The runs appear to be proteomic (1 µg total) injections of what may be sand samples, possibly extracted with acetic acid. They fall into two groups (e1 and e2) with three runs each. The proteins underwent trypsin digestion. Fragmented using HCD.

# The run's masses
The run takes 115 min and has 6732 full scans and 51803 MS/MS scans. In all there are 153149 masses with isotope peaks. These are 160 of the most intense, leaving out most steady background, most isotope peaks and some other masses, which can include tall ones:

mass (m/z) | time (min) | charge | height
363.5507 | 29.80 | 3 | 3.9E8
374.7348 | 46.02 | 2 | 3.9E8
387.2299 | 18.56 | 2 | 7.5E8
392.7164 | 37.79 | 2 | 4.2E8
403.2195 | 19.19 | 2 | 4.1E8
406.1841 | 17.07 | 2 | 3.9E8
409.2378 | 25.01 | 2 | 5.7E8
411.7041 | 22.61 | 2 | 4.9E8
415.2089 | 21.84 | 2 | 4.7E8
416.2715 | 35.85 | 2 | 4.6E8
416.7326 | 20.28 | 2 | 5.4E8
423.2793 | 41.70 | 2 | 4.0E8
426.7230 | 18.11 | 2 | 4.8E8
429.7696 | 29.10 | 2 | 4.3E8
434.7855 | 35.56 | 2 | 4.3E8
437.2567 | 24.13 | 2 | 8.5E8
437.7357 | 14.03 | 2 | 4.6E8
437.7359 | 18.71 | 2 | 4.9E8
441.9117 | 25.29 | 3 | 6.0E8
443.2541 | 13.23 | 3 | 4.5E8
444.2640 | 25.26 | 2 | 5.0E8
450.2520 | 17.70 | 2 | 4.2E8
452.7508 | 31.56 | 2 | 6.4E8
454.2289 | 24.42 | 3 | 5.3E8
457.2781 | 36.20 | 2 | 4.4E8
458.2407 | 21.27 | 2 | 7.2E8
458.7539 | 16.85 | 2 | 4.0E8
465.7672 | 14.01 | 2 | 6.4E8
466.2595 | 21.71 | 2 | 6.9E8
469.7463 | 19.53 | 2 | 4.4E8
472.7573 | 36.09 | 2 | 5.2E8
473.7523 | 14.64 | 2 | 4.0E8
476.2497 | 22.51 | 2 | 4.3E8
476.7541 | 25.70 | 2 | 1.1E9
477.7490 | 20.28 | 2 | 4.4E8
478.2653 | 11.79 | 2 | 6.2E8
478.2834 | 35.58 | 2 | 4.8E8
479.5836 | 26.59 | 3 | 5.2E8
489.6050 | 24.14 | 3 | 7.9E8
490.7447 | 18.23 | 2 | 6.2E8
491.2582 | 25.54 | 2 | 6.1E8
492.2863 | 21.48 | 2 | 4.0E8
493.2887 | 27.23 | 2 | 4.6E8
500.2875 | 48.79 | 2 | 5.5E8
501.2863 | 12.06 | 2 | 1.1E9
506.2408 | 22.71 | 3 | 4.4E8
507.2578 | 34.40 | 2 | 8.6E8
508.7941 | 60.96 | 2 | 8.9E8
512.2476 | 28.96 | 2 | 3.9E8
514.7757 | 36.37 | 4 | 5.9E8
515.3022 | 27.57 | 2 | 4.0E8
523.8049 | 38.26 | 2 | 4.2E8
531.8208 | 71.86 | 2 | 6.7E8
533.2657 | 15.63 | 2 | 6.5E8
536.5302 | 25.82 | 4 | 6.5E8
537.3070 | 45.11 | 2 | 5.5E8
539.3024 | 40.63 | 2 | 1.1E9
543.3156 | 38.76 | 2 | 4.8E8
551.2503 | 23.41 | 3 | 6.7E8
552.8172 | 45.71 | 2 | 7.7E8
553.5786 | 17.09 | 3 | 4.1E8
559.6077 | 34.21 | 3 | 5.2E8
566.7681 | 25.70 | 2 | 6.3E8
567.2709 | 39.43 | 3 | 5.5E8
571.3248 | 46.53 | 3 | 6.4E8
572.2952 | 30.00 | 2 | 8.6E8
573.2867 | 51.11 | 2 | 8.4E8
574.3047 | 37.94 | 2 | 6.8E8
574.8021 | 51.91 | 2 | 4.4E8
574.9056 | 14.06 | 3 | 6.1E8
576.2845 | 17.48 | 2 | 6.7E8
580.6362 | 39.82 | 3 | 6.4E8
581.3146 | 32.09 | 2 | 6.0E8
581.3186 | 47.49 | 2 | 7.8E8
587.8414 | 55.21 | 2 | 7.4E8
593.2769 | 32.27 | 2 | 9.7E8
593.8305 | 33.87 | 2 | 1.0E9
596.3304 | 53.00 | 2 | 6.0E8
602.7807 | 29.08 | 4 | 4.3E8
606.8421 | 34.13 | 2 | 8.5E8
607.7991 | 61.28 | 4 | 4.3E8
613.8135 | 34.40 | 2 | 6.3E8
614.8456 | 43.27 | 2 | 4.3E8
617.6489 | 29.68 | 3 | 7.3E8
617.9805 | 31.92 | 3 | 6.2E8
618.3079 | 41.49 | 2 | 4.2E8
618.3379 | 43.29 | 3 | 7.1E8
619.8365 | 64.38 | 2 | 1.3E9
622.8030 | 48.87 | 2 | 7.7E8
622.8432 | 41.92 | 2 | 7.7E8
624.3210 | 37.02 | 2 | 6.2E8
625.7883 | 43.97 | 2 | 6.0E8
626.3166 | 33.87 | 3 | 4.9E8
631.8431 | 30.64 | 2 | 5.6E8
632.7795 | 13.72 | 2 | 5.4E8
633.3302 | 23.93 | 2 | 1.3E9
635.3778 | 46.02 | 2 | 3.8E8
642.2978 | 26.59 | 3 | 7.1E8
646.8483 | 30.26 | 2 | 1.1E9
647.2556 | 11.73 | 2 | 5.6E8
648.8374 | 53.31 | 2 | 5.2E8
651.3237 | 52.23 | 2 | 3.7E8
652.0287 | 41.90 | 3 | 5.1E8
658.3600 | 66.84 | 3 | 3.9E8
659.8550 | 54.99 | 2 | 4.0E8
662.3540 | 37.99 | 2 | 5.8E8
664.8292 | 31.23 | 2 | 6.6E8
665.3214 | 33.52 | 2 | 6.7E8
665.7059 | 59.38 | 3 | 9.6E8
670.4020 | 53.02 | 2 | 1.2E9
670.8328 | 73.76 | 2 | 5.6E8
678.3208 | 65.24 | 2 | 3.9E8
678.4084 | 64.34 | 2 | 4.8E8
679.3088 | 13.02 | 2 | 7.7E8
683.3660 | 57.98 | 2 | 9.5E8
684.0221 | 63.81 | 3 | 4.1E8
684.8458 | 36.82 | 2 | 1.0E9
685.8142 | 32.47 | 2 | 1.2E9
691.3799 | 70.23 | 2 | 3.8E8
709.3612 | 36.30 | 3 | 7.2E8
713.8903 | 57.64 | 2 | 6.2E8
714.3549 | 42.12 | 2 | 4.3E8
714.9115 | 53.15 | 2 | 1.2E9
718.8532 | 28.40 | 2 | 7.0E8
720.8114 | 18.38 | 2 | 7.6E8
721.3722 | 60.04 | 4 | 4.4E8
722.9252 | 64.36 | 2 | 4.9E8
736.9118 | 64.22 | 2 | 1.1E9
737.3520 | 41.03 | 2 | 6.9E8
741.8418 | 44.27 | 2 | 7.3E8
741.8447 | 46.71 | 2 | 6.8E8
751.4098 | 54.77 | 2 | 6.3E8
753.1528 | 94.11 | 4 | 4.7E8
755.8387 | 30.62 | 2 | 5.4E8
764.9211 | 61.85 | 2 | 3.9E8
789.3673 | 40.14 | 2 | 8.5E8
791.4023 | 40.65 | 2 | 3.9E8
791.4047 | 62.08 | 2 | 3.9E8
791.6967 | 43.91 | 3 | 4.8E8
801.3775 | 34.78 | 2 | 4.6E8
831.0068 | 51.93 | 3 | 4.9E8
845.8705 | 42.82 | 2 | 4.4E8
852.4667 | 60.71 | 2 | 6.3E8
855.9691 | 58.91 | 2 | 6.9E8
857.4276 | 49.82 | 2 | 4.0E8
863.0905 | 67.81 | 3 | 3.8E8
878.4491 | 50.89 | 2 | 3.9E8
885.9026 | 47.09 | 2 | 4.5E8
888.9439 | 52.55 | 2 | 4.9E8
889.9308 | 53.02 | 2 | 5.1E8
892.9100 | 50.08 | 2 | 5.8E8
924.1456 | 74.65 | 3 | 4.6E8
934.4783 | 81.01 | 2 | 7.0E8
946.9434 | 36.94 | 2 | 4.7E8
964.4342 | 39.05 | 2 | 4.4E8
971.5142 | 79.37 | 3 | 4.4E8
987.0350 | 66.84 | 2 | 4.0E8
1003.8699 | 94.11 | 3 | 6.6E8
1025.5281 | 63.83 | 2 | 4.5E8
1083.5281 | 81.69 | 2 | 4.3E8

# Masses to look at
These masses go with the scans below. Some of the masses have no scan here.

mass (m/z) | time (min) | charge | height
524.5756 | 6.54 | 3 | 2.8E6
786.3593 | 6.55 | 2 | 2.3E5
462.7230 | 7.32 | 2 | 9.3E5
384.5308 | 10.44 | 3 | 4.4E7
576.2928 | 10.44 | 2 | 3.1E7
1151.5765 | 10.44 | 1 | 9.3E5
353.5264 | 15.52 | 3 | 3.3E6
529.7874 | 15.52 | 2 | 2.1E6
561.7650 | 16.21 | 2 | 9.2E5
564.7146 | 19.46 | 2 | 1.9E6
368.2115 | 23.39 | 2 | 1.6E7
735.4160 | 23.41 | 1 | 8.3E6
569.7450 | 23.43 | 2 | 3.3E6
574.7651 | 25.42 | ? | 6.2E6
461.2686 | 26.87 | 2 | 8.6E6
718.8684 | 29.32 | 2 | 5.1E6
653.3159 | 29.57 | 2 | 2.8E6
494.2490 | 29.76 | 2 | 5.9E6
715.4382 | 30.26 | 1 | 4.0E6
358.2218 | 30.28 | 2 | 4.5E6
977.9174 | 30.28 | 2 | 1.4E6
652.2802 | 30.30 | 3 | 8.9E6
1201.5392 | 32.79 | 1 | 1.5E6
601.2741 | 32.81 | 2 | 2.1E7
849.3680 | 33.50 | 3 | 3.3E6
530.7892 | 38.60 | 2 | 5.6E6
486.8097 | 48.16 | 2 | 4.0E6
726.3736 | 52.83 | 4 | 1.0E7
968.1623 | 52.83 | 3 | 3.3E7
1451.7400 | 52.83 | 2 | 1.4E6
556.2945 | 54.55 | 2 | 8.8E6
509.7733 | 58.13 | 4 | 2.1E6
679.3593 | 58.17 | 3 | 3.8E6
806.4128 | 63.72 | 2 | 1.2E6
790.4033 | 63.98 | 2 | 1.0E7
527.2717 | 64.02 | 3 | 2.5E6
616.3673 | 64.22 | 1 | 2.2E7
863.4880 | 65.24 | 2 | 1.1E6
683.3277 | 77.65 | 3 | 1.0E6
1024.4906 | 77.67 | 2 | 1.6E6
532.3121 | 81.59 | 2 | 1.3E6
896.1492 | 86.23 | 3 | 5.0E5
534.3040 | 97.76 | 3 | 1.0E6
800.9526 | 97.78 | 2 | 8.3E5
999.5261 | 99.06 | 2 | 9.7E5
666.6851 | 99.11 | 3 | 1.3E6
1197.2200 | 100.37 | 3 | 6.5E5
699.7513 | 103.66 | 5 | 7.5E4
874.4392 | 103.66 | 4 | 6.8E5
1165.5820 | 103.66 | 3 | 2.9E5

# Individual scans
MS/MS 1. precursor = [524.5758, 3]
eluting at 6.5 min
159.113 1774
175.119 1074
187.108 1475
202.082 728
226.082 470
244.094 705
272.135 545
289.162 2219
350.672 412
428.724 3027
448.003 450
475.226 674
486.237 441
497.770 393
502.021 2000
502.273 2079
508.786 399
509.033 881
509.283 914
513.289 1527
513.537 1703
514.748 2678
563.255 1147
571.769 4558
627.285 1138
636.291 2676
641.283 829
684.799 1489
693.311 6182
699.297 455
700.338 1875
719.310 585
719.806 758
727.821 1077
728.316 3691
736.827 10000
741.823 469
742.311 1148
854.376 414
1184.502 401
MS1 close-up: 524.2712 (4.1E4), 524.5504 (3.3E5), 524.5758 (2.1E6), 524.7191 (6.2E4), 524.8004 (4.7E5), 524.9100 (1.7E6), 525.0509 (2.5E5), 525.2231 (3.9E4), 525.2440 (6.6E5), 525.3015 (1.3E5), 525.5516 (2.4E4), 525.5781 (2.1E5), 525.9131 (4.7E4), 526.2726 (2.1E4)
ID: VSNENGDRPQGENR
Match probability: 99%
Annotated peaks: a2 159.113, y1 175.119, b2 187.108, int SN 202.082, int NE-H2O 226.082, int NE 244.094, y2-NH3 272.135, y2 289.162, y6^2 350.672, y7^2 428.724, y4 475.226, y8^2 486.237, y9^2 514.748, y10-NH3^2 563.255, y10^2 571.769, y11-H2O^2 627.285, y11^2 636.291, y12-NH3^2 684.799, y12^2 693.311, y6 700.338, y13-H2O^2 727.821, y13-NH3^2 728.316, y13^2 736.827, b8-H2O 854.376

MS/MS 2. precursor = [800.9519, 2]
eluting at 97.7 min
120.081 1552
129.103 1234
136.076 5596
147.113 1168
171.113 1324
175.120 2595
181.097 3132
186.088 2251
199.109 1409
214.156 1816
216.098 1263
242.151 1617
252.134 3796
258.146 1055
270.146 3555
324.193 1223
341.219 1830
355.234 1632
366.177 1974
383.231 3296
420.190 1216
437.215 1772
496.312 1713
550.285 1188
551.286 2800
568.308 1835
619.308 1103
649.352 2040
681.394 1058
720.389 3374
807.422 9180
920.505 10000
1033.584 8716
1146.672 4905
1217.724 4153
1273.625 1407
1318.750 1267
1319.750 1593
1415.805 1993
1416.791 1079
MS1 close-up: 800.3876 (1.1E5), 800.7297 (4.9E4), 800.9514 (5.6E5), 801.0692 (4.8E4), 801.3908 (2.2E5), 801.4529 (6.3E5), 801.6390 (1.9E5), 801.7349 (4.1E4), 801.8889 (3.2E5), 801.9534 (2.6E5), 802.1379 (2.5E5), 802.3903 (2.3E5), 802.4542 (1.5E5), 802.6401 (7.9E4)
ID: ANPTALLLSAVMMLR
Match probability: 99%
Annotated peaks: int AV 171.113, y1 175.120, int PT-H2O 181.097, b2 186.088, int PT 199.109, int PTA-H2O 252.134, int SAV 258.146, int PTA 270.146, b4-H2O 366.177, int PTAL 383.231, b5-H2O 437.215, int PTALL 496.312, y4 550.285, b6-NH3 551.286, b6 568.308, y5 649.352, b7 681.394, y6 720.389, y7 807.422, y8 920.505, y9 1033.584, y10 1146.672, y11 1217.724, y12 1318.750, y12 isotope 1319.750, y13 1415.805

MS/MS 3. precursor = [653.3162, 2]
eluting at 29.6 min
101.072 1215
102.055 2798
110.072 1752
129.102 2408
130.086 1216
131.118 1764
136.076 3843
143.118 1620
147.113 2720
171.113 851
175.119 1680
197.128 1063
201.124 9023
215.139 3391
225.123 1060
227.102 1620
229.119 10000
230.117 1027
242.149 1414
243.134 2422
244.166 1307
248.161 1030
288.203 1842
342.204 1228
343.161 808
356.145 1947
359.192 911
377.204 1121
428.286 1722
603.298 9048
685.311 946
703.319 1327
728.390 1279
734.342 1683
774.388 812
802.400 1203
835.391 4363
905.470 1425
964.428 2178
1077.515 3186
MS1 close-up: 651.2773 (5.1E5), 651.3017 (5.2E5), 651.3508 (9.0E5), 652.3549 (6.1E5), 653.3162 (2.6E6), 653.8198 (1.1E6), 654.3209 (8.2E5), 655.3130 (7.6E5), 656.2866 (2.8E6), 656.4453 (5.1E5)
ID: VELETMPEETK
Match probability: 99%
Annotated peaks: imm. E 102.055, y1-H2O 129.102, y1-NH3 130.086, y1 147.113, a2 201.124, int EL-CO 215.139, int EL-H2O 225.123, int PE 227.102, b2 229.119, int EL 243.134, y2 248.161, b3 342.204, int PEE 356.145, y3-H2O 359.192, y3 377.204, y5 603.298, y6 734.342, y7 835.391, y8 964.428, y9 1077.515

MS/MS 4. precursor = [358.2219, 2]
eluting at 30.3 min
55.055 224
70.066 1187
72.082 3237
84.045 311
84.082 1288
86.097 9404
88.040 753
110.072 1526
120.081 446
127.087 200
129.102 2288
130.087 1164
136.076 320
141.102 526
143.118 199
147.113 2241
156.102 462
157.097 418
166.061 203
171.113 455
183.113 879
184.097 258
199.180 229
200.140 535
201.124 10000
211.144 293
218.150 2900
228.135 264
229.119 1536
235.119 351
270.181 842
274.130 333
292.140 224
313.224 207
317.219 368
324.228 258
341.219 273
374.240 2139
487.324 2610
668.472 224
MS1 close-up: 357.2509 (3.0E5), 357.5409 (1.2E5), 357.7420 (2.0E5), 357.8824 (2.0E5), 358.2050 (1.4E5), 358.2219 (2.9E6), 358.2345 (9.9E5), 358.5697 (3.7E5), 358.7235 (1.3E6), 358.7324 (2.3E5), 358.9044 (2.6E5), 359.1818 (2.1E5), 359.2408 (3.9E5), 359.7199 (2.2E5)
ID: DLLGVAK
Match probability: 99%
Annotated peaks: imm. V 72.082, imm. K-NH3 84.082, imm. L/I 86.097, a1 88.040, y1-H2O 129.102, y1-NH3 130.087, int LG-CO 143.118, y1 147.113, int GV 157.097, int LG 171.113, y2-H2O 200.140, a2 201.124, y2 218.150, int GVA 228.135, b2 229.119, int LGV 270.181, y3 317.219, int LGVA 341.219, y4 374.240, y5 487.324

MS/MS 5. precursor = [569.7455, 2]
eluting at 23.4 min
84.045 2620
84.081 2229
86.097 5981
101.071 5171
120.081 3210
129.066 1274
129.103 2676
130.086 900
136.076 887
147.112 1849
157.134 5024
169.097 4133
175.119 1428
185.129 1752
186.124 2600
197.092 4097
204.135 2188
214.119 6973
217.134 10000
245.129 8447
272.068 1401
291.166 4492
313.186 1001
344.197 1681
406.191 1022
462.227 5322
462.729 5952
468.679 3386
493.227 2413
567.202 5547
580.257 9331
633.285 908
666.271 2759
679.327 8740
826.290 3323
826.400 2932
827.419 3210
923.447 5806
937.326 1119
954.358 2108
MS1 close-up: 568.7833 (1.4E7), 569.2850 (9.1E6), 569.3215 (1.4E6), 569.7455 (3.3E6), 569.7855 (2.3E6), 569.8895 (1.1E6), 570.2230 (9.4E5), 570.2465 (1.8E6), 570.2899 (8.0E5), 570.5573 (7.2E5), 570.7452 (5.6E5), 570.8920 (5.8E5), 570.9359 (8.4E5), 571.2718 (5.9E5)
ID: none found
A peptide near this m/z would explain some peaks: VNPFVSSDSGK, charge 2, m/z 568.78; its peaks: y1 147.112, y2 204.135, b2 214.119, y3 291.166, y4 406.191, y5 493.227, y6 580.257, y7 679.327, y8 826.400, y9 923.447

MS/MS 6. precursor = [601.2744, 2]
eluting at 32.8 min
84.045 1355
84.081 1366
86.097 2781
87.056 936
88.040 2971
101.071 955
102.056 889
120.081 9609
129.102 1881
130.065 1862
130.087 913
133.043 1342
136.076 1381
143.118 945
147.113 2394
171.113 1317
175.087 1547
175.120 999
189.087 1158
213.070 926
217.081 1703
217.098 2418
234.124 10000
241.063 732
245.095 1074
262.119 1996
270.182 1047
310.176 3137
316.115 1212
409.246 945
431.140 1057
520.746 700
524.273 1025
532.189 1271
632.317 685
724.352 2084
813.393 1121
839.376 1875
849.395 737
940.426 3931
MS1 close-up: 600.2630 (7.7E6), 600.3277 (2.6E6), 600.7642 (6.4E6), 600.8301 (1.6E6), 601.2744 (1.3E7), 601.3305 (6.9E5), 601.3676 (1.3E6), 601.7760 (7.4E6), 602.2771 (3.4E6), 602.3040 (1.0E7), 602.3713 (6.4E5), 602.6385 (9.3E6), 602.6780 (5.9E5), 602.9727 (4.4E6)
ID: NFTDAEDVYK
Match probability: 99%
Annotated peaks: imm. E-H2O 84.045, imm. K-NH3 84.081, a1 87.056, imm. D 88.040, imm. E 102.056, imm. F 120.081, y1-H2O 129.102, y1-NH3 130.087, imm. Y 136.076, y1 147.113, int TD-CO 189.087, int TD 217.081, a2 234.124, b2-NH3 245.095, b2 262.119, y2 310.176, int DAE 316.115, y3 409.246, int DAED 431.140, y4 524.273, y6 724.352, y7 839.376, y8 940.426

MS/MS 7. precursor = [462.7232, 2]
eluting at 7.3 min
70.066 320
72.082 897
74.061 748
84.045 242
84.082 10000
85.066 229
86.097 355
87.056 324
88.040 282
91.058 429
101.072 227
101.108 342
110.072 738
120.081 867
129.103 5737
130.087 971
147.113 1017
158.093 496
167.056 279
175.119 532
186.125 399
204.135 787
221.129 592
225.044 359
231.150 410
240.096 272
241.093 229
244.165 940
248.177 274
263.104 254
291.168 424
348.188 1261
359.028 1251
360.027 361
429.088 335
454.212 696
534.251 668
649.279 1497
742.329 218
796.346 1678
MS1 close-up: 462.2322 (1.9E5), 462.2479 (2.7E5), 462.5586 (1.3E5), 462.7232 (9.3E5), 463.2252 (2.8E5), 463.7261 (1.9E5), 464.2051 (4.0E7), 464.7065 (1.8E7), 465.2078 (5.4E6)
ID: KFDADGSGK
Match probability: 90%
Annotated peaks: imm. K-NH3 84.082, imm. D 88.040, a1 101.108, imm. F 120.081, y1-H2O 129.103, y1-NH3 130.087, y1 147.113, y2-H2O 186.125, y2 204.135, a2 248.177, y3 291.168, y4 348.188, precursor-NH3^2 454.212, y6 534.251, y7 649.279, y8 796.346

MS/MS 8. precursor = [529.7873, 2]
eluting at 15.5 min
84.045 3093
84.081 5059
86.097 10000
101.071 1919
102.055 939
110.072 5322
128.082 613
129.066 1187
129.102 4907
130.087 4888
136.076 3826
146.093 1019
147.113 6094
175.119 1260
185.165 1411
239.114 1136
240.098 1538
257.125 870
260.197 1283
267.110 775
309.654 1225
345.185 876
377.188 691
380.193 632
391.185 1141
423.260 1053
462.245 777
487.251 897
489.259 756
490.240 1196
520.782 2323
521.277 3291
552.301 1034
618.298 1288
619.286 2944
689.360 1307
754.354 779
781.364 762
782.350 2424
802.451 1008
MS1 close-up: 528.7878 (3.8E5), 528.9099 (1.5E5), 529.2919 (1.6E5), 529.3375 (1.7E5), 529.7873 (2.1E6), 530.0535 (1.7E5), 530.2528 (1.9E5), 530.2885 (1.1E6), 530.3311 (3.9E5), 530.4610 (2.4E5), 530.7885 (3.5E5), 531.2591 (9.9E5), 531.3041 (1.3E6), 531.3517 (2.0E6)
ID: QQLHEYIK
Match probability: 99%
Annotated peaks: imm. E-H2O 84.045, imm. K-NH3 84.081, imm. L/I 86.097, a1 101.071, imm. E 102.055, imm. H 110.072, y1-H2O 129.102, y1-NH3 130.087, imm. Y 136.076, y1 147.113, b2-H2O 239.114, b2-NH3 240.098, b2 257.125, y2 260.197, int HE 267.110, b5-H2O^2 309.654, y5^2 345.185, int LHE 380.193, b6-H2O^2 391.185, y3 423.260, b4-H2O 489.259, b4-NH3 490.240, precursor-H2O^2 520.782, precursor-NH3^2 521.277, y4 552.301, b5-H2O 618.298, b5-NH3 619.286, y5 689.360, b6-H2O 781.364, b6-NH3 782.350, y6 802.451

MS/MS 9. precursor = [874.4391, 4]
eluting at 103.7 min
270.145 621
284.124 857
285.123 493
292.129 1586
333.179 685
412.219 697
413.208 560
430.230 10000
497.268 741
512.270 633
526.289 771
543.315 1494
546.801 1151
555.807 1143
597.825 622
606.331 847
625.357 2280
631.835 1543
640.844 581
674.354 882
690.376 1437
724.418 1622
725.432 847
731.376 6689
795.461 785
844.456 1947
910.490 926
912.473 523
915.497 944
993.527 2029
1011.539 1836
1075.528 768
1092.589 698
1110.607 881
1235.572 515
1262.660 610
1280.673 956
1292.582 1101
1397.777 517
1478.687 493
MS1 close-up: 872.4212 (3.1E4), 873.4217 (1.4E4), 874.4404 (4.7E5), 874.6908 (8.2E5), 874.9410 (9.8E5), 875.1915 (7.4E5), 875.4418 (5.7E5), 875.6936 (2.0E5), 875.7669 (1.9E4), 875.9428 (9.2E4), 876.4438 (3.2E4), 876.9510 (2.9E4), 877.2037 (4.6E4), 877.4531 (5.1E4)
ID: VPDSLIVADTVTSVYQISQSVGC[Carbamidomethyl]C[Carbamidomethyl]AIGMIPDAK
Match probability: 99%
Annotated peaks: int PDA 284.124, int YQ 292.129, y3 333.179, y4-H2O 412.219, y4-NH3 413.208, y4 430.230, b5 512.270, y5-NH3 526.289, y5 543.315, b6 625.357, y6 674.354, b7 724.418, y7 731.376, b8 795.461, y8 844.456, b9 910.490, y9 915.497, b10-H2O 993.527, b10 1011.539, y10 1075.528, b11-H2O 1092.589, b11 1110.607, y11 1235.572, b13-H2O 1280.673, y12 1292.582, y14 1478.687

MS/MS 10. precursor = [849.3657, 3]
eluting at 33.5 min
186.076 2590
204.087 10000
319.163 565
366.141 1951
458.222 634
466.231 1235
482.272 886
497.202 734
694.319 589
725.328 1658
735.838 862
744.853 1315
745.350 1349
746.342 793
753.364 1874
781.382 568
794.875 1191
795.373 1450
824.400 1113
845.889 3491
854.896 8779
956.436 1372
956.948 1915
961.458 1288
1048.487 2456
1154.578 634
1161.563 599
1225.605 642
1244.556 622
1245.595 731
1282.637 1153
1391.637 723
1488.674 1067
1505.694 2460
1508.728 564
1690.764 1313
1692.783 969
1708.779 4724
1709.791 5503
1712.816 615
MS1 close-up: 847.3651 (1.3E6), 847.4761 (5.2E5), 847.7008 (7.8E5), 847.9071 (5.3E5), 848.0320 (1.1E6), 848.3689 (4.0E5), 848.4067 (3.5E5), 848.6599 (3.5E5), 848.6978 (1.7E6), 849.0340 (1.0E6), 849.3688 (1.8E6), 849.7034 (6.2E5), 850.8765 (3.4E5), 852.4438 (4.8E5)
ID: ETNLSHVMQFGDK plus an N-glycan near 1038 Da; its composition is open, taking the precursor as the M+2 isotope peak
Match probability: 90%
Annotated peaks: oxonium HexNAc-H2O 186.076, oxonium HexNAc 204.087, y3 319.163, oxonium HexHexNAc 366.141, b4 458.222, y4 466.231, y6 725.328, Y0^2 753.364, b7 781.382, y7 824.400, Y1^2 854.896, Y2^2 956.436, y8 961.458, y9 1048.487, y10 1161.563, b11 1244.556, Y0 1505.694, Y1 1708.779, Y1 isotope 1709.791

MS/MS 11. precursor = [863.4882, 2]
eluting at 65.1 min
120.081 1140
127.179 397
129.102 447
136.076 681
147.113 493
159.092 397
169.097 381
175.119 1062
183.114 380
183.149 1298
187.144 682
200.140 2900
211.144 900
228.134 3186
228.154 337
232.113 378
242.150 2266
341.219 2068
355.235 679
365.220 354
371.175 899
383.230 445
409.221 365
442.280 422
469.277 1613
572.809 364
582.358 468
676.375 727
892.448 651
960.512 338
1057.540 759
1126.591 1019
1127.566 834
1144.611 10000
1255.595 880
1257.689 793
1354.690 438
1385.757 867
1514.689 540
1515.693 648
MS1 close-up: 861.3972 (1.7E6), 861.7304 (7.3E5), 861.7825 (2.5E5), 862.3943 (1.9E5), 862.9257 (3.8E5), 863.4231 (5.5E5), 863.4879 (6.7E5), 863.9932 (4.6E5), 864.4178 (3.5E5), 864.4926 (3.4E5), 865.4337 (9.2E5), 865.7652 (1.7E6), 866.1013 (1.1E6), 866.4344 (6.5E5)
ID: NIIQIPSGNGPIISFR
Match probability: 90%
Annotated peaks: imm. F 120.081, y1 175.119, int IP-CO 183.149, a2 200.140, int IP 211.144, b2 228.134, int IQ 242.150, b3 341.219, int IIQ 355.235, y3 409.221, b4 469.277, y11^2 572.809, b5 582.358, y11-H2O 1126.591, y11 1144.611, y12 1257.689, y13 1385.757

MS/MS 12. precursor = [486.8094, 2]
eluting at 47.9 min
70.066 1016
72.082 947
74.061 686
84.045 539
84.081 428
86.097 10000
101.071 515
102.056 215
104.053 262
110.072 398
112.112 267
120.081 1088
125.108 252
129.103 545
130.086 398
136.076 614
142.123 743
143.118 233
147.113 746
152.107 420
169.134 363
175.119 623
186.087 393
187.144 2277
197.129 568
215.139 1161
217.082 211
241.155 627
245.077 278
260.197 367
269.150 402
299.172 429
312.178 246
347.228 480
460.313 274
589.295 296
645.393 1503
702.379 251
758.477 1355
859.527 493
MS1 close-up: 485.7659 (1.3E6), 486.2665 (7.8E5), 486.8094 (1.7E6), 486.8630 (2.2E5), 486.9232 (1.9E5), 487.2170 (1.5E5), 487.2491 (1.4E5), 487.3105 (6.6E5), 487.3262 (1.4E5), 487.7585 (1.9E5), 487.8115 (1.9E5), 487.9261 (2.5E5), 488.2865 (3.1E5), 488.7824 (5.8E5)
ID: LTIGQLSLK
Match probability: 99%
Annotated peaks: imm. T 74.061, imm. Q-NH3 84.045, imm. K-NH3 84.081, imm. L/I 86.097, imm. Q 101.071, y1-H2O 129.103, y1-NH3 130.086, y1 147.113, int GQ 186.087, a2 187.144, b2-H2O 197.129, b2 215.139, y2 260.197, int IGQ 299.172, y3 347.228, y4 460.313, y6 645.393, y7 758.477, y8 859.527

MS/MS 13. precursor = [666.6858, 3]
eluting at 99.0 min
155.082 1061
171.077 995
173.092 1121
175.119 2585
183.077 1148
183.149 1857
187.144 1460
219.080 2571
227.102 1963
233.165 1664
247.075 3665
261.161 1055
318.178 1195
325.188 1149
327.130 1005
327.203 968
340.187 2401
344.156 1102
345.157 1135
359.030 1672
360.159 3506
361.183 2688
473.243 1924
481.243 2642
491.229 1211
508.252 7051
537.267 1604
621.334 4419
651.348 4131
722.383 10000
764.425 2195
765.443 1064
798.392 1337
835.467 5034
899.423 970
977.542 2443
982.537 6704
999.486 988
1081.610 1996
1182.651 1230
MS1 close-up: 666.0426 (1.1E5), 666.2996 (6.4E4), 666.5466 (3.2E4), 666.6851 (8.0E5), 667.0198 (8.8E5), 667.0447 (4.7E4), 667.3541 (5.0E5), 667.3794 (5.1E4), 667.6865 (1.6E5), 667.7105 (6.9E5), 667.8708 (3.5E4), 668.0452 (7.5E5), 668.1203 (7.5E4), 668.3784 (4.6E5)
ID: EASGPINFTVFLTLFGER
Match probability: 99%
Annotated peaks: int GP 155.082, a2 173.092, y1 175.119, b2-H2O 183.077, int FL-CO 233.165, int FL 261.161, int PIN 325.188, b4-H2O 327.130, y3-NH3 344.156, y3 361.183, y4-NH3 491.229, y4 508.252, b6-H2O 537.267, y5 621.334, y6 722.383, y7 835.467, b9-H2O 899.423, y8 982.537, b10-NH3 999.486, y9 1081.610, y10 1182.651

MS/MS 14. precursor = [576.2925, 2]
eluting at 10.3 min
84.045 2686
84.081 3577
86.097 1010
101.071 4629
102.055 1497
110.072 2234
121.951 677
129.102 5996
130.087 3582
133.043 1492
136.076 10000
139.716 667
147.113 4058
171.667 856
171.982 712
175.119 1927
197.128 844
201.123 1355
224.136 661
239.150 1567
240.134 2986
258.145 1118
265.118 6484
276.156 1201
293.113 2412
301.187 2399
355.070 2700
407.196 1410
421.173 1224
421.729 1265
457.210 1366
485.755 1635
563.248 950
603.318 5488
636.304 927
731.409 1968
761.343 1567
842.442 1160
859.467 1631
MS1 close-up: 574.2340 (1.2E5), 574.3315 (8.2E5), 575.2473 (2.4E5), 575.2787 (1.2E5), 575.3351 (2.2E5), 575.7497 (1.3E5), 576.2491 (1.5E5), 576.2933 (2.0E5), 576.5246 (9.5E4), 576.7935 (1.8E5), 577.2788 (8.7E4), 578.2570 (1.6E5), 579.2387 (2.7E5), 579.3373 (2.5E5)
ID: YEQKPVMEK
Match probability: 99%
Annotated peaks: imm. E-H2O 84.045, imm. K-NH3 84.081, imm. Q 101.071, imm. E 102.055, y1-H2O 129.102, y1-NH3 130.087, imm. Y 136.076, y1 147.113, int PV 197.128, y2-H2O 258.145, a2 265.118, y2 276.156, b2 293.113, y3 407.196, b3 421.173, y7-NH3^2 421.729, int PVME 457.210, y8-H2O^2 485.755, y5 603.318, y6 731.409, y7-NH3 842.442, y7 859.467

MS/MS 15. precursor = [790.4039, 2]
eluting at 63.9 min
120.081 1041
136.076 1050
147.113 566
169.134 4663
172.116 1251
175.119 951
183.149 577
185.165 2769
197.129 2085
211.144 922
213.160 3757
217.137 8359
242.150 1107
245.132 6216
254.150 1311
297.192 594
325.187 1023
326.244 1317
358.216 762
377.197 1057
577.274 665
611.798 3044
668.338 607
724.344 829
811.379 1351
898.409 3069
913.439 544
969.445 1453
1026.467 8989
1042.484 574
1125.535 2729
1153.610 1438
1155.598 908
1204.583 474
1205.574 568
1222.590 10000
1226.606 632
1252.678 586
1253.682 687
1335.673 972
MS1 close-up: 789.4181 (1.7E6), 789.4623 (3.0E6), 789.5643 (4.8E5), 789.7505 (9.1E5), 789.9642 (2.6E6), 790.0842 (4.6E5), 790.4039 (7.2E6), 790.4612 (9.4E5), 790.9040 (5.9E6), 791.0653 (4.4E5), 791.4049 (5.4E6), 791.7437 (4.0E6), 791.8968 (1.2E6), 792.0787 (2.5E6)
ID: MILPVGASSFAEAMR
Match probability: 99%
Annotated peaks: imm. F 120.081, int PV-CO 169.134, y1 175.119, int LP-CO 183.149, int PV 197.129, int LP 211.144, a2 217.137, b2 245.132, int PVG 254.150, int PVGA 325.187, b3 358.216, y3 377.197, y5 577.274, y12^2 611.798, y13^2 668.338, y6 724.344, y7 811.379, y8 898.409, y9 969.445, y10 1026.467, y11 1125.535, y12-H2O 1204.583, y12 1222.590, y13 1335.673

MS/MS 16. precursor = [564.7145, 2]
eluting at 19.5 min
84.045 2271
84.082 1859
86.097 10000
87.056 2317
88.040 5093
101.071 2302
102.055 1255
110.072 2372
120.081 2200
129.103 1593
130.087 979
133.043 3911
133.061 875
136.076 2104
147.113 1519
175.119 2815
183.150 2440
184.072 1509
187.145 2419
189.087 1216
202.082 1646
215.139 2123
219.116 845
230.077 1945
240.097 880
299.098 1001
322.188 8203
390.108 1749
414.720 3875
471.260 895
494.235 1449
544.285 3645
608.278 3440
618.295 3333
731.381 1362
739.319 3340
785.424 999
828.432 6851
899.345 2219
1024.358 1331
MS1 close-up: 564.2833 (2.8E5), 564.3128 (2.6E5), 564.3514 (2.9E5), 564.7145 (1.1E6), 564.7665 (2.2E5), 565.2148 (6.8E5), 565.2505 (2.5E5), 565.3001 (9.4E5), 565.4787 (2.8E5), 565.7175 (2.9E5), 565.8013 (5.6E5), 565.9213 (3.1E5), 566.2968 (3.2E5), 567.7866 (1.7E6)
ID: NDC[Carbamidomethyl]MNGDFR
Match probability: 99%
Annotated peaks: a1 87.056, imm. D 88.040, imm. F 120.081, imm. C(cam) 133.043, y1 175.119, a2 202.082, b2 230.077, y2 322.188, b3 390.108, y4 494.235, y5 608.278, y6 739.319, y7 899.345

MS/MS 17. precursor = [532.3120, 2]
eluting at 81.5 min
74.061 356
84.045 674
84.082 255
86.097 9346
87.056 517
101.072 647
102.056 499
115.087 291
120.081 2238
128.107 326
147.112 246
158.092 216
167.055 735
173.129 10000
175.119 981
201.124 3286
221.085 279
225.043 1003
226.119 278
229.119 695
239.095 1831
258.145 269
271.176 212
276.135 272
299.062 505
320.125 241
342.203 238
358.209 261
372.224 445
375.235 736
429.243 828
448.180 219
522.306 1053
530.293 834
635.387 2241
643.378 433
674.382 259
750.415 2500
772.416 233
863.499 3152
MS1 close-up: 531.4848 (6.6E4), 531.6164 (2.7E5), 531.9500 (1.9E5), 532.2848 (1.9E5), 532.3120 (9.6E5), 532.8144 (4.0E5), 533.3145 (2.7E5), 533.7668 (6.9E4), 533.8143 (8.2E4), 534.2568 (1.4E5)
ID: not identified
A peptide near this m/z would explain some peaks: DGFQFLLEITGPQK, charge 3, m/z 531.62; its peaks: y1 147.112, b3 320.125, y3 372.224, y4 429.243, b4 448.180, y5 530.293, y6 643.378, y7 772.416

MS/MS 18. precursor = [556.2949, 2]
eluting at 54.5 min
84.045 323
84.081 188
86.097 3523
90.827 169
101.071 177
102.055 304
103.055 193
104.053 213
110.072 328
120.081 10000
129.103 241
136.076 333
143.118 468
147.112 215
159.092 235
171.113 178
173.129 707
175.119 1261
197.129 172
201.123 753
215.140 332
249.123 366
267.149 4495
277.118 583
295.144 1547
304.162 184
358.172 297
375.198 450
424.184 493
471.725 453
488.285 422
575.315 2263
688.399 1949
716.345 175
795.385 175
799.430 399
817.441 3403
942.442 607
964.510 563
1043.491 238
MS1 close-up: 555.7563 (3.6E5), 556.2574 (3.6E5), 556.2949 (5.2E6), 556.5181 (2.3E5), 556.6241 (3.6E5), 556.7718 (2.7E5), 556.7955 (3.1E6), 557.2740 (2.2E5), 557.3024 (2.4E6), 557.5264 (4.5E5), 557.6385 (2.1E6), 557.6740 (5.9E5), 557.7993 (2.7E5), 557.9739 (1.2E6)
ID: FFEISLAER
Match probability: 99%
Annotated peaks: imm. E-H2O 84.045, imm. L/I 86.097, imm. E 102.055, imm. F 120.081, int IS-CO 173.129, y1 175.119, int IS 201.123, int FE-CO 249.123, a2 267.149, int FE 277.118, b2 295.144, y2 304.162, y3-NH3 358.172, y3 375.198, b3 424.184, y4 488.285, y5 575.315, y6 688.399, y7-H2O 799.430, y7 817.441, y8 964.510

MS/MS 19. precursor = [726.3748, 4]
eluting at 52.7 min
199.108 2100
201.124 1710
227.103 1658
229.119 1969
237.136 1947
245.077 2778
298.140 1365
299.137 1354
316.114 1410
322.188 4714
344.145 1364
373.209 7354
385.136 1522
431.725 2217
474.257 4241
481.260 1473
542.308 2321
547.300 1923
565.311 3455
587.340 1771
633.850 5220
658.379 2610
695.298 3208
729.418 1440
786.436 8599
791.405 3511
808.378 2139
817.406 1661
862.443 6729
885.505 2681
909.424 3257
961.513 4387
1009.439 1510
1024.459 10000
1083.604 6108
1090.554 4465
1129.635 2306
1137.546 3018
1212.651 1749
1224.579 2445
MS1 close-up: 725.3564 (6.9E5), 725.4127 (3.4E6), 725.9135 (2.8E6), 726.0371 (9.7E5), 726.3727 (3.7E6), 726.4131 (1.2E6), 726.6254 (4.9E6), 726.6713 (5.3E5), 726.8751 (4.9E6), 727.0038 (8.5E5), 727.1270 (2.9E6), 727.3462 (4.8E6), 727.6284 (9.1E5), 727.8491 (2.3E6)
ID: VHLNTPEAVEVDEASVEPTVGAAITPEK
Match probability: 99%
Annotated peaks: int TP 199.108, int TV 201.124, int PE 227.103, y4-NH3^2 229.119, b2 237.136, int DE 245.077, int PEA 298.140, int DEA 316.114, int EVD 344.145, y3 373.209, b8^2 431.725, y4 474.257, b9^2 481.260, y11^2 542.308, b5-H2O 547.300, b5 565.311, y5 587.340, y6 658.379, y7 729.418, y8 786.436, b7 791.405, b8 862.443, y9 885.505, b9 961.513, y11 1083.604, b10 1090.554, y12 1212.651

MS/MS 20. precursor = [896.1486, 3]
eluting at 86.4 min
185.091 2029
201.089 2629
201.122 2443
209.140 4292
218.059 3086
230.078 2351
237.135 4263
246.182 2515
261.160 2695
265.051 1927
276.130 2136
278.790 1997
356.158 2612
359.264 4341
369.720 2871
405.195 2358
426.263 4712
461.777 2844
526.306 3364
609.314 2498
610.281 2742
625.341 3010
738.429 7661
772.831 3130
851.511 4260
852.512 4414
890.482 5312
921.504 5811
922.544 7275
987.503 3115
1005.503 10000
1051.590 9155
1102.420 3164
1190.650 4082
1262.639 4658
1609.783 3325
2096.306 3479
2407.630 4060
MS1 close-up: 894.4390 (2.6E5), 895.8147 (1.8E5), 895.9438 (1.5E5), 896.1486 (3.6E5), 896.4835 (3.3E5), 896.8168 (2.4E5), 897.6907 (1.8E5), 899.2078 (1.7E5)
ID: HVLQFLLAELGTTGSIDGSNC[Carbamidomethyl]LIVK isolated at M+1
Match probability: 90%
Annotated peaks: int AE 201.089, int SI 201.122, a2 209.140, b2 237.135, y2 246.182, int FL 261.160, y3 359.264, b6^2 369.720, b7^2 426.263, b8^2 461.777, b9^2 526.306, b5 625.341, b6 738.429, b7 851.511, b7 isotope 852.512, y8 890.482, b8 922.544, y9-H2O 987.503, y9 1005.503, b9 1051.590, y12 1262.639

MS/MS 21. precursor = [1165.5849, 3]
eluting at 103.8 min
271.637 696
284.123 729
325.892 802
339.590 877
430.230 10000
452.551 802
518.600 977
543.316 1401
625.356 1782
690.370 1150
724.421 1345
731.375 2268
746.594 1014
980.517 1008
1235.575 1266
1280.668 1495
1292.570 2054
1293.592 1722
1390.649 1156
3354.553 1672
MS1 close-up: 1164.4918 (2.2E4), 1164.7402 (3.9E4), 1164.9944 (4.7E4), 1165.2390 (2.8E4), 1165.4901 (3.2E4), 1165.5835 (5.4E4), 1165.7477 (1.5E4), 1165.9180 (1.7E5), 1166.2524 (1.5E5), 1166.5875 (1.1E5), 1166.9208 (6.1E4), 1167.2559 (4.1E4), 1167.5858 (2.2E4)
The same neutral mass as scan 9, in a different charge state and at about the same time. The peaks in common include scan 9's b6, b7, y4, y5, y7, y11 and y12.
ID: VPDSLIVADTVTSVYQISQSVGC[Carbamidomethyl]C[Carbamidomethyl]AIGMIPDAK
Match probability: 60%
Annotated peaks: int PDA 284.123, y4 430.230, y5 543.316, b6 625.356, b7 724.421, y7 731.375, y11 1235.575, b13-H2O 1280.668, y12 1292.570

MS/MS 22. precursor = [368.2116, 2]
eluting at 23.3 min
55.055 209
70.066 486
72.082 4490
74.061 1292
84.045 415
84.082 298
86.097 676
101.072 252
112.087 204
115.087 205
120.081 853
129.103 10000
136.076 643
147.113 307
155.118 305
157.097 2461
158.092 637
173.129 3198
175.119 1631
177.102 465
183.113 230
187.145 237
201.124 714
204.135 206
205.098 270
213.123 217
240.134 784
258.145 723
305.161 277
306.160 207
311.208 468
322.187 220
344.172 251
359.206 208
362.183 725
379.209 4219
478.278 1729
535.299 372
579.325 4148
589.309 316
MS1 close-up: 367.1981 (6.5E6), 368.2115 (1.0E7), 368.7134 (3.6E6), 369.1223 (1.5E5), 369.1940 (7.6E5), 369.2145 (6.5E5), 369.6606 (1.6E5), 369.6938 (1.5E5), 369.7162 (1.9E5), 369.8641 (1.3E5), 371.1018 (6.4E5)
ID: GVTVGFR
Match probability: 99%
Annotated peaks: imm. V 72.082, imm. T 74.061, imm. R-NH3 112.087, imm. F 120.081, a2 129.103, b2 157.097, y1-NH3 158.092, int VT-CO 173.129, y1 175.119, int GF-CO 177.102, int VT-H2O 183.113, int VT 201.124, int GF 205.098, b3-H2O 240.134, b3 258.145, y2-NH3 305.161, y2 322.187, precursor-H2O^2 359.206, y3-NH3 362.183, y3 379.209, y4 478.278, y5 579.325

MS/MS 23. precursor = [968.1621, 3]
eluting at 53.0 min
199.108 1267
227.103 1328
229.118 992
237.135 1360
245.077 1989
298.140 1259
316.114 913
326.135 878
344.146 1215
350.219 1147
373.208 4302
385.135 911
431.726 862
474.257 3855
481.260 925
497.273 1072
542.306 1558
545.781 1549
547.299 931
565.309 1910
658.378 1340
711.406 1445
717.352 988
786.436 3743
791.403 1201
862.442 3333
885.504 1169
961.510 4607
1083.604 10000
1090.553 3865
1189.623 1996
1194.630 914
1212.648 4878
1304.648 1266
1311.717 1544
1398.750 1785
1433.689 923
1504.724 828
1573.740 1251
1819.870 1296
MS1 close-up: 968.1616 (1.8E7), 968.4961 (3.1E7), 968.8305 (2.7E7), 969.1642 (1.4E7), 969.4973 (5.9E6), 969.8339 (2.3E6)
The same neutral mass as scan 19, at another charge and at about the same time. Shared peaks include that scan's y3, y4, y6, y8, y9, y11, y11^2 and y12.
ID: VHLNTPEAVEVDEASVEPTVGAAITPEK
Match probability: 99%
Annotated peaks: int TP 199.108, int PE 227.103, y4-NH3^2 229.118, b2 237.135, int DE 245.077, int PEA 298.140, int DEA 316.114, int EVD-H2O 326.135, int EVD 344.146, b3 350.219, y3 373.208, b8^2 431.726, y4 474.257, b9^2 481.260, int PTVGAA 497.273, y11^2 542.306, b10^2 545.781, b5-H2O 547.299, b5 565.309, y6 658.378, y7-H2O 711.406, b13^2 717.352, y8 786.436, b7 791.403, b8 862.442, y9 885.504, b9 961.510, y11 1083.604, b10 1090.553, b11 1189.623, y12-H2O 1194.630, y12 1212.648, b12 1304.648, y13 1311.717, y14 1398.750, b13 1433.689, b14 1504.724, b15-H2O 1573.740, b17 1819.870

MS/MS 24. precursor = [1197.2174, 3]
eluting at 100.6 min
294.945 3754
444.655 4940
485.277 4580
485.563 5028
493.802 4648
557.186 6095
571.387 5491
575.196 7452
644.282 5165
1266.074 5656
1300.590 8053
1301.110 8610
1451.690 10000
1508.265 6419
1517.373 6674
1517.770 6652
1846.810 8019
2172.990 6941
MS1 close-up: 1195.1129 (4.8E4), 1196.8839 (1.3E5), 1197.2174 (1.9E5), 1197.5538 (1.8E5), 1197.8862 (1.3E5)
ID: ENSDEITSLDEVMDAVGEHLQASVENLC[Carbamidomethyl]EVGAK isolated at M+1
Match probability: 55%
Annotated peaks: y5-H2O 485.277, b5-H2O 557.186, b5 575.196, y24^2 1300.590, y14 1517.770

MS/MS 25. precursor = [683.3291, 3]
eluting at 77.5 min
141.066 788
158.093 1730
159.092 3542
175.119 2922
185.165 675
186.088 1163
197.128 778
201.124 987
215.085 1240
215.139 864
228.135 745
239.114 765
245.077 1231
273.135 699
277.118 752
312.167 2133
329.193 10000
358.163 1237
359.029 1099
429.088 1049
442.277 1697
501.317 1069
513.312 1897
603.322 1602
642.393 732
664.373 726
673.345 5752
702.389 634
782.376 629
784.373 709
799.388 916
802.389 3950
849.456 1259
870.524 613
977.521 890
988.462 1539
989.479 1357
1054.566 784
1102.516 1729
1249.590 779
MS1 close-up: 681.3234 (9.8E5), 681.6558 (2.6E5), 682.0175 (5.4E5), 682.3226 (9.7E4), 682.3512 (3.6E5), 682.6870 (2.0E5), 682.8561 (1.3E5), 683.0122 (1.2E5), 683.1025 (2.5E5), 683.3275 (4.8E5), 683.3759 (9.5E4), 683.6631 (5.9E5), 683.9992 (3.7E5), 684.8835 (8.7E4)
ID: NADGTLNLFNWEC[Carbamidomethyl]AIPGR
Match probability: 99%
Annotated peaks: a2 158.093, imm. W 159.092, y1 175.119, b2 186.088, int TL-H2O 197.128, int TL 215.139, int LN 228.135, y3-NH3 312.167, y3 329.193, y4 442.277, y5 513.312, y6 673.345, b8-NH3 782.376, y7-H2O 784.373, b8 799.388, y7 802.389, y8 988.462, y9 1102.516, y10 1249.590

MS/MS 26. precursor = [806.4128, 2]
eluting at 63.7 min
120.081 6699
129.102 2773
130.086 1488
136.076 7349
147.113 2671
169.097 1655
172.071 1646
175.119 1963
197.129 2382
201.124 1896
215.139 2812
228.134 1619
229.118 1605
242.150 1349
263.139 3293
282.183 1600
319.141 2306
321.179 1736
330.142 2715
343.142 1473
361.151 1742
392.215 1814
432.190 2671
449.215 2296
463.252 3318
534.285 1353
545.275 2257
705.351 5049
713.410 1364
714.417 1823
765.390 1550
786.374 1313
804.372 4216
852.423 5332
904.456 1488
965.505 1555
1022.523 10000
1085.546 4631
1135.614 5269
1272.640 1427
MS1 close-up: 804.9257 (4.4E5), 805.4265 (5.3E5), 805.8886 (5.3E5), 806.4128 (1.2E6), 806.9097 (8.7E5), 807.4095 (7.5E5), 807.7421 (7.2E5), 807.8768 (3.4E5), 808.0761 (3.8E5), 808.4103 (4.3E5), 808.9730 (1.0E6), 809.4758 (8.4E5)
ID: ASNGFLGLFGNAAASSK
Match probability: 99%
Annotated peaks: imm. F 120.081, y1-H2O 129.102, y1-NH3 130.086, y1 147.113, int NG 172.071, int NGF 319.141, y3 321.179, b4 330.142, y4 392.215, y5 463.252, y6 534.285, y8 705.351, y9 852.423, y10 965.505, y11 1022.523, y12 1135.614

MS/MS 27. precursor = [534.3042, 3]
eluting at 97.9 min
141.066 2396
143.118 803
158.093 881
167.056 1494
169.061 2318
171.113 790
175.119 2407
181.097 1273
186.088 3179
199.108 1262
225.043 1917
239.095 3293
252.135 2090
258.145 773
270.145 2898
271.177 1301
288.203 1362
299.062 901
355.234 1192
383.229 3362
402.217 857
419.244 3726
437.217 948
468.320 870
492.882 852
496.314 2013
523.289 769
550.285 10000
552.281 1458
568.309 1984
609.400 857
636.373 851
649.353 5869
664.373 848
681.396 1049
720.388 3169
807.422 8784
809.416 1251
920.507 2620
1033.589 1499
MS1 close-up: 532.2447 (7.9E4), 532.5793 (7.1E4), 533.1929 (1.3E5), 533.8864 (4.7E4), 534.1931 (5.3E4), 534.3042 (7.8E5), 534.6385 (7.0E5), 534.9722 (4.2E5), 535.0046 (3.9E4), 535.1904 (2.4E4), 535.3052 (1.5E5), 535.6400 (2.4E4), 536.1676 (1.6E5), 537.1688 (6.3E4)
The same neutral mass as scan 2, at another charge and at about the same time. The peaks in common include scan 2's b7, y1, y4, y5, y6, y7, y8 and y9.
ID: ANPTALLLSAVMMLR
Match probability: 99%
Annotated peaks: int AV-CO 143.118, a2 158.093, b2-NH3 169.061, int AV 171.113, y1 175.119, int PT-H2O 181.097, b2 186.088, int PT 199.108, int PTA-H2O 252.135, int SAV 258.145, int PTA 270.145, y2-NH3 271.177, y2 288.203, int PTAL 383.229, y3-NH3 402.217, y3 419.244, b5-H2O 437.217, int PTALL 496.314, y4 550.285, b6 568.309, int PTALLL 609.400, y5 649.353, b7-NH3 664.373, b7 681.396, y6 720.388, y7 807.422, y8 920.507, y9 1033.589

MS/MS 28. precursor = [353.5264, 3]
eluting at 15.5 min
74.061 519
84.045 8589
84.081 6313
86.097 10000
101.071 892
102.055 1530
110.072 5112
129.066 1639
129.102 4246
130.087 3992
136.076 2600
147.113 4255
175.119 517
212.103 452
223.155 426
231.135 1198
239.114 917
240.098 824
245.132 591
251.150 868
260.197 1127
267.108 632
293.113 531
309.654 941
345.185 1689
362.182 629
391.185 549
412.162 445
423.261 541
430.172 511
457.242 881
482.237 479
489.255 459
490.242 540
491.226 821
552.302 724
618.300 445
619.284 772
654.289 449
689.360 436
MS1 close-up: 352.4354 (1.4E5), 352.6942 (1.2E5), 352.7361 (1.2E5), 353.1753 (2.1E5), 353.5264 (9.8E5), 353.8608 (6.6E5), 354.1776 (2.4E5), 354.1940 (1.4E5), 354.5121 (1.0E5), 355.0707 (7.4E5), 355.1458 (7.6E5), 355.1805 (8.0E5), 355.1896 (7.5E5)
The same neutral mass as scan 8, at another charge and at about the same time. The peaks in common include that scan's y1, y2, y3, y4, y5 and y5^2.
ID: QQLHEYIK
Match probability: 99%
Annotated peaks: y1^2 74.061, imm. E-H2O 84.045, imm. K-NH3 84.081, imm. L/I 86.097, a1 101.071, imm. E 102.055, imm. H 110.072, y1-H2O 129.102, y1-NH3 130.087, imm. Y 136.076, y1 147.113, int LH-CO 223.155, b2-H2O 239.114, b2-NH3 240.098, b4-H2O^2 245.132, int LH 251.150, y2 260.197, int HE 267.108, int EY 293.113, b5-H2O^2 309.654, y5^2 345.185, b6-H2O^2 391.185, int HEY-H2O 412.162, y3 423.261, int HEY 430.172, y7-NH3^2 457.242, b4-H2O 489.255, b4-NH3 490.242, y4 552.302, b5-H2O 618.300, b5-NH3 619.284, y5 689.360

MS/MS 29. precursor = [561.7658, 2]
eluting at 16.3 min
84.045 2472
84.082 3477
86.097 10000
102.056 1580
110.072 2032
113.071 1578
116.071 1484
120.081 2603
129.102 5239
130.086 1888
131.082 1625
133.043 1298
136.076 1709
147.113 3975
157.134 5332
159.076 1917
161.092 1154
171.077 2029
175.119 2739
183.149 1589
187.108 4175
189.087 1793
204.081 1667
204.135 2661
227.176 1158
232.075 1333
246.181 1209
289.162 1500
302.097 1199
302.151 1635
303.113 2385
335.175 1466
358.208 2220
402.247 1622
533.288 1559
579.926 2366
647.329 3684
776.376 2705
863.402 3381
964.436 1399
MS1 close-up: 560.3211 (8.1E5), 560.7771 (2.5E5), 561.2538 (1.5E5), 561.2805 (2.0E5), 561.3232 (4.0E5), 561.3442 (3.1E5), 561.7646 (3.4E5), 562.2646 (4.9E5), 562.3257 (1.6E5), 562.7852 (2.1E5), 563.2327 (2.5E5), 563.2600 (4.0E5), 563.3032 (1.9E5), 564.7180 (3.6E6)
ID: ASTSENMLNR
Match probability: 99%
Annotated peaks: imm. E-H2O 84.045, imm. L/I 86.097, imm. E 102.056, a2 131.082, b2 159.076, y1 175.119, y2 289.162, y3 402.247, y4 533.288, y5 647.329, y6 776.376, y7 863.402

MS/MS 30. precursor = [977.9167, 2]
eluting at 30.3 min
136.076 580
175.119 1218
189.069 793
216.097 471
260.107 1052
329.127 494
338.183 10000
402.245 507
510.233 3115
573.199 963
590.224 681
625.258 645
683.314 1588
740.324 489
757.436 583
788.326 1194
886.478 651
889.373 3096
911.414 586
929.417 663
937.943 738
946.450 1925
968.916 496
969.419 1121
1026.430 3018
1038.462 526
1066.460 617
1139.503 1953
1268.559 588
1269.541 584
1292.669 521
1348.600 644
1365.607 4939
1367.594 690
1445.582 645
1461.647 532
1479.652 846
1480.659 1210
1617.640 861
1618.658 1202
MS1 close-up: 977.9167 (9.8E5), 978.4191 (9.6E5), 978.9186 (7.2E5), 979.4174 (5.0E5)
ID: MGASENPELHTYDGDYR
Match probability: 99%
Annotated peaks: imm. Y 136.076, y1 175.119, b2 189.069, int GAS 216.097, b3 260.107, b4-H2O 329.127, y2 338.183, y4 510.233, b6-NH3 573.199, b6 590.224, y5 625.258, y11^2 683.314, y12^2 740.324, y6 788.326, y7 889.373, b9 929.417, precursor-H2O^2 968.916, precursor-NH3^2 969.419, y8 1026.430, a10 1038.462, b10 1066.460, y9 1139.503, y10 1268.559, y11-NH3 1348.600, y11 1365.607, b13 1445.582, y12-H2O 1461.647, y12 1479.652, y12 isotope 1480.659, b15 1617.640

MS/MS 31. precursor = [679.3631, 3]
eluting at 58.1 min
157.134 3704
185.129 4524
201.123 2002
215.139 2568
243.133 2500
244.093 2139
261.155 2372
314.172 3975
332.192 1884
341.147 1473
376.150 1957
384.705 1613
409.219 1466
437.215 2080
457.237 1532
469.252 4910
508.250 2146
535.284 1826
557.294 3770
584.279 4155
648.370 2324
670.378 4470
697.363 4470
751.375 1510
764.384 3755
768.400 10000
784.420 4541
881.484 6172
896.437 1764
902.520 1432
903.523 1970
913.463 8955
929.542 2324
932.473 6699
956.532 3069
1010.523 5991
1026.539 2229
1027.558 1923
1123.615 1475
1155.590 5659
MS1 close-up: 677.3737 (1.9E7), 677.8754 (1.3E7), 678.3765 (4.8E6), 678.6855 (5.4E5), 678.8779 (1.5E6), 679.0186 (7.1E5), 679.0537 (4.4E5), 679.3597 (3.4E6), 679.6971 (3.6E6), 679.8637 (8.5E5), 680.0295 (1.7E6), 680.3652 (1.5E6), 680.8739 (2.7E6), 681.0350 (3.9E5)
ID: KLEADINELEIALDHANK
Match probability: 99%
Annotated peaks: int IA-CO 157.134, int IA 185.129, int LE-CO 215.139, int LE 243.133, int NE 244.093, y2 261.155, int LEA 314.172, y3 332.192, y7^2 384.705, int ALDH 437.215, b8^2 457.237, y4 469.252, b5 557.294, y5 584.279, b6 670.378, y6 697.363, y7-NH3 751.375, y7 768.400, b7 784.420, y8 881.484, b8-NH3 896.437, b8 913.463, y9 1010.523, b9 1026.539, y10 1123.615, b10 1155.590

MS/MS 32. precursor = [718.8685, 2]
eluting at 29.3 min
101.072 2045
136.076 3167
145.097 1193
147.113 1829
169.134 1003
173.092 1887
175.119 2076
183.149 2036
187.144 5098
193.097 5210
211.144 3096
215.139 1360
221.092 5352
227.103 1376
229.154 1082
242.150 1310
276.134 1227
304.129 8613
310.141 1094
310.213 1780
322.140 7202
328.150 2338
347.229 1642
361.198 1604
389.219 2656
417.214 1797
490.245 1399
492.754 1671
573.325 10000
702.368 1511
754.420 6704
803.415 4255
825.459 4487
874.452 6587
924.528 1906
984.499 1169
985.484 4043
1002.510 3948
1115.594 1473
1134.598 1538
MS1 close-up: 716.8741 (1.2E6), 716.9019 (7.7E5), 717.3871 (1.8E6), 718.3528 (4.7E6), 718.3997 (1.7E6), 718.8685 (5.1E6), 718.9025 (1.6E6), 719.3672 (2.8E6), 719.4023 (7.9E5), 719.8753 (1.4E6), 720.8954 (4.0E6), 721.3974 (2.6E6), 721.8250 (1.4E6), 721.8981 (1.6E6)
ID: GYTIQATEPETVK
Match probability: 99%
Annotated peaks: imm. Q 101.072, imm. Y 136.076, int AT-CO 145.097, y1 147.113, int AT 173.092, int TI-CO 187.144, a2 193.097, int TI 215.139, b2 221.092, int EP 227.103, y2-NH3 229.154, int IQ 242.150, b3-H2O 304.129, int TEP-H2O 310.141, b3 322.140, int TEP 328.150, y3 347.229, b4-H2O 417.214, y9-H2O^2 492.754, y5 573.325, y6 702.368, y7 803.415, y8 874.452, y9-H2O 984.499, y9-NH3 985.484, y9 1002.510, y10 1115.594

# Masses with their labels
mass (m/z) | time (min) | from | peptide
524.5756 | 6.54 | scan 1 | VSNENGDRPQGENR
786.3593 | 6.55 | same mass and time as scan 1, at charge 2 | VSNENGDRPQGENR
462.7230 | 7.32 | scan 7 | KFDADGSGK
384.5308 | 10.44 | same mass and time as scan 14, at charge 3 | YEQKPVMEK
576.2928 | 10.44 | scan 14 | YEQKPVMEK
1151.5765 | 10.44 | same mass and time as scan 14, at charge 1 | YEQKPVMEK
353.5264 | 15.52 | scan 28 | QQLHEYIK
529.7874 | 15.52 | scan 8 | QQLHEYIK
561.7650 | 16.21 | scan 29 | ASTSENMLNR
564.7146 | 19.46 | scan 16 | NDC[Carbamidomethyl]MNGDFR
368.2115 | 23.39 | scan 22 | GVTVGFR
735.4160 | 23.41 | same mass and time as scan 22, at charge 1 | GVTVGFR
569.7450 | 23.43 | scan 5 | not assigned
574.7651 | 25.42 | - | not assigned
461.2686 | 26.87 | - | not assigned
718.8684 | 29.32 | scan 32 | GYTIQATEPETVK
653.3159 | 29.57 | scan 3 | VELETMPEETK
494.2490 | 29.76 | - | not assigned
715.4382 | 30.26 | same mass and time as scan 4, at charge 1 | DLLGVAK
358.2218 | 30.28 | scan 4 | DLLGVAK
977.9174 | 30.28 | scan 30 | MGASENPELHTYDGDYR
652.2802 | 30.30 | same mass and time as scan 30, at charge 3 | MGASENPELHTYDGDYR
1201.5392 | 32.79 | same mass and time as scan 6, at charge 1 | NFTDAEDVYK
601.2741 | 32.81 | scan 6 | NFTDAEDVYK
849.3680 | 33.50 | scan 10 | ETNLSHVMQFGDK with an N-glycan of about 1038 Da, composition not settled, taking the precursor as the M+2 isotope peak
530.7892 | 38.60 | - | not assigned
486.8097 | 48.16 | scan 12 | LTIGQLSLK
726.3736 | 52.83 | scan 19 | VHLNTPEAVEVDEASVEPTVGAAITPEK
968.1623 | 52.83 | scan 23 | VHLNTPEAVEVDEASVEPTVGAAITPEK
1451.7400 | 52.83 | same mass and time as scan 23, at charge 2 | VHLNTPEAVEVDEASVEPTVGAAITPEK
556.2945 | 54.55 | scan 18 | FFEISLAER
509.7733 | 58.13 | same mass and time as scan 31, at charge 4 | KLEADINELEIALDHANK
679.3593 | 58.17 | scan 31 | KLEADINELEIALDHANK
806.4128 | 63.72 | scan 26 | ASNGFLGLFGNAAASSK
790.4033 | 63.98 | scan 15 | MILPVGASSFAEAMR
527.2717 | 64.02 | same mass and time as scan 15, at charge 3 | MILPVGASSFAEAMR
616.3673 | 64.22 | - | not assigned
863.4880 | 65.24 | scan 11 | NIIQIPSGNGPIISFR
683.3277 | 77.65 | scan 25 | NADGTLNLFNWEC[Carbamidomethyl]AIPGR
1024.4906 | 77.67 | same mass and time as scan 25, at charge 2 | NADGTLNLFNWEC[Carbamidomethyl]AIPGR
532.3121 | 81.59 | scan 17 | not assigned
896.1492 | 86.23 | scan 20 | HVLQFLLAELGTTGSIDGSNC[Carbamidomethyl]LIVK isolated at M+1
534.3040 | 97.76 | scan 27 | ANPTALLLSAVMMLR
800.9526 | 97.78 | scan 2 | ANPTALLLSAVMMLR
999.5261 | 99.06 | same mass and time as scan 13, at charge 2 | EASGPINFTVFLTLFGER
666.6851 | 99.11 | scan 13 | EASGPINFTVFLTLFGER
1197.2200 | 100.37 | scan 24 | ENSDEITSLDEVMDAVGEHLQASVENLC[Carbamidomethyl]EVGAK isolated at M+1 (uncertain)
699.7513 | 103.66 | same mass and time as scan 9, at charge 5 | VPDSLIVADTVTSVYQISQSVGC[Carbamidomethyl]C[Carbamidomethyl]AIGMIPDAK
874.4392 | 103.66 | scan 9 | VPDSLIVADTVTSVYQISQSVGC[Carbamidomethyl]C[Carbamidomethyl]AIGMIPDAK
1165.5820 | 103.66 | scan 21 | VPDSLIVADTVTSVYQISQSVGC[Carbamidomethyl]C[Carbamidomethyl]AIGMIPDAK (uncertain)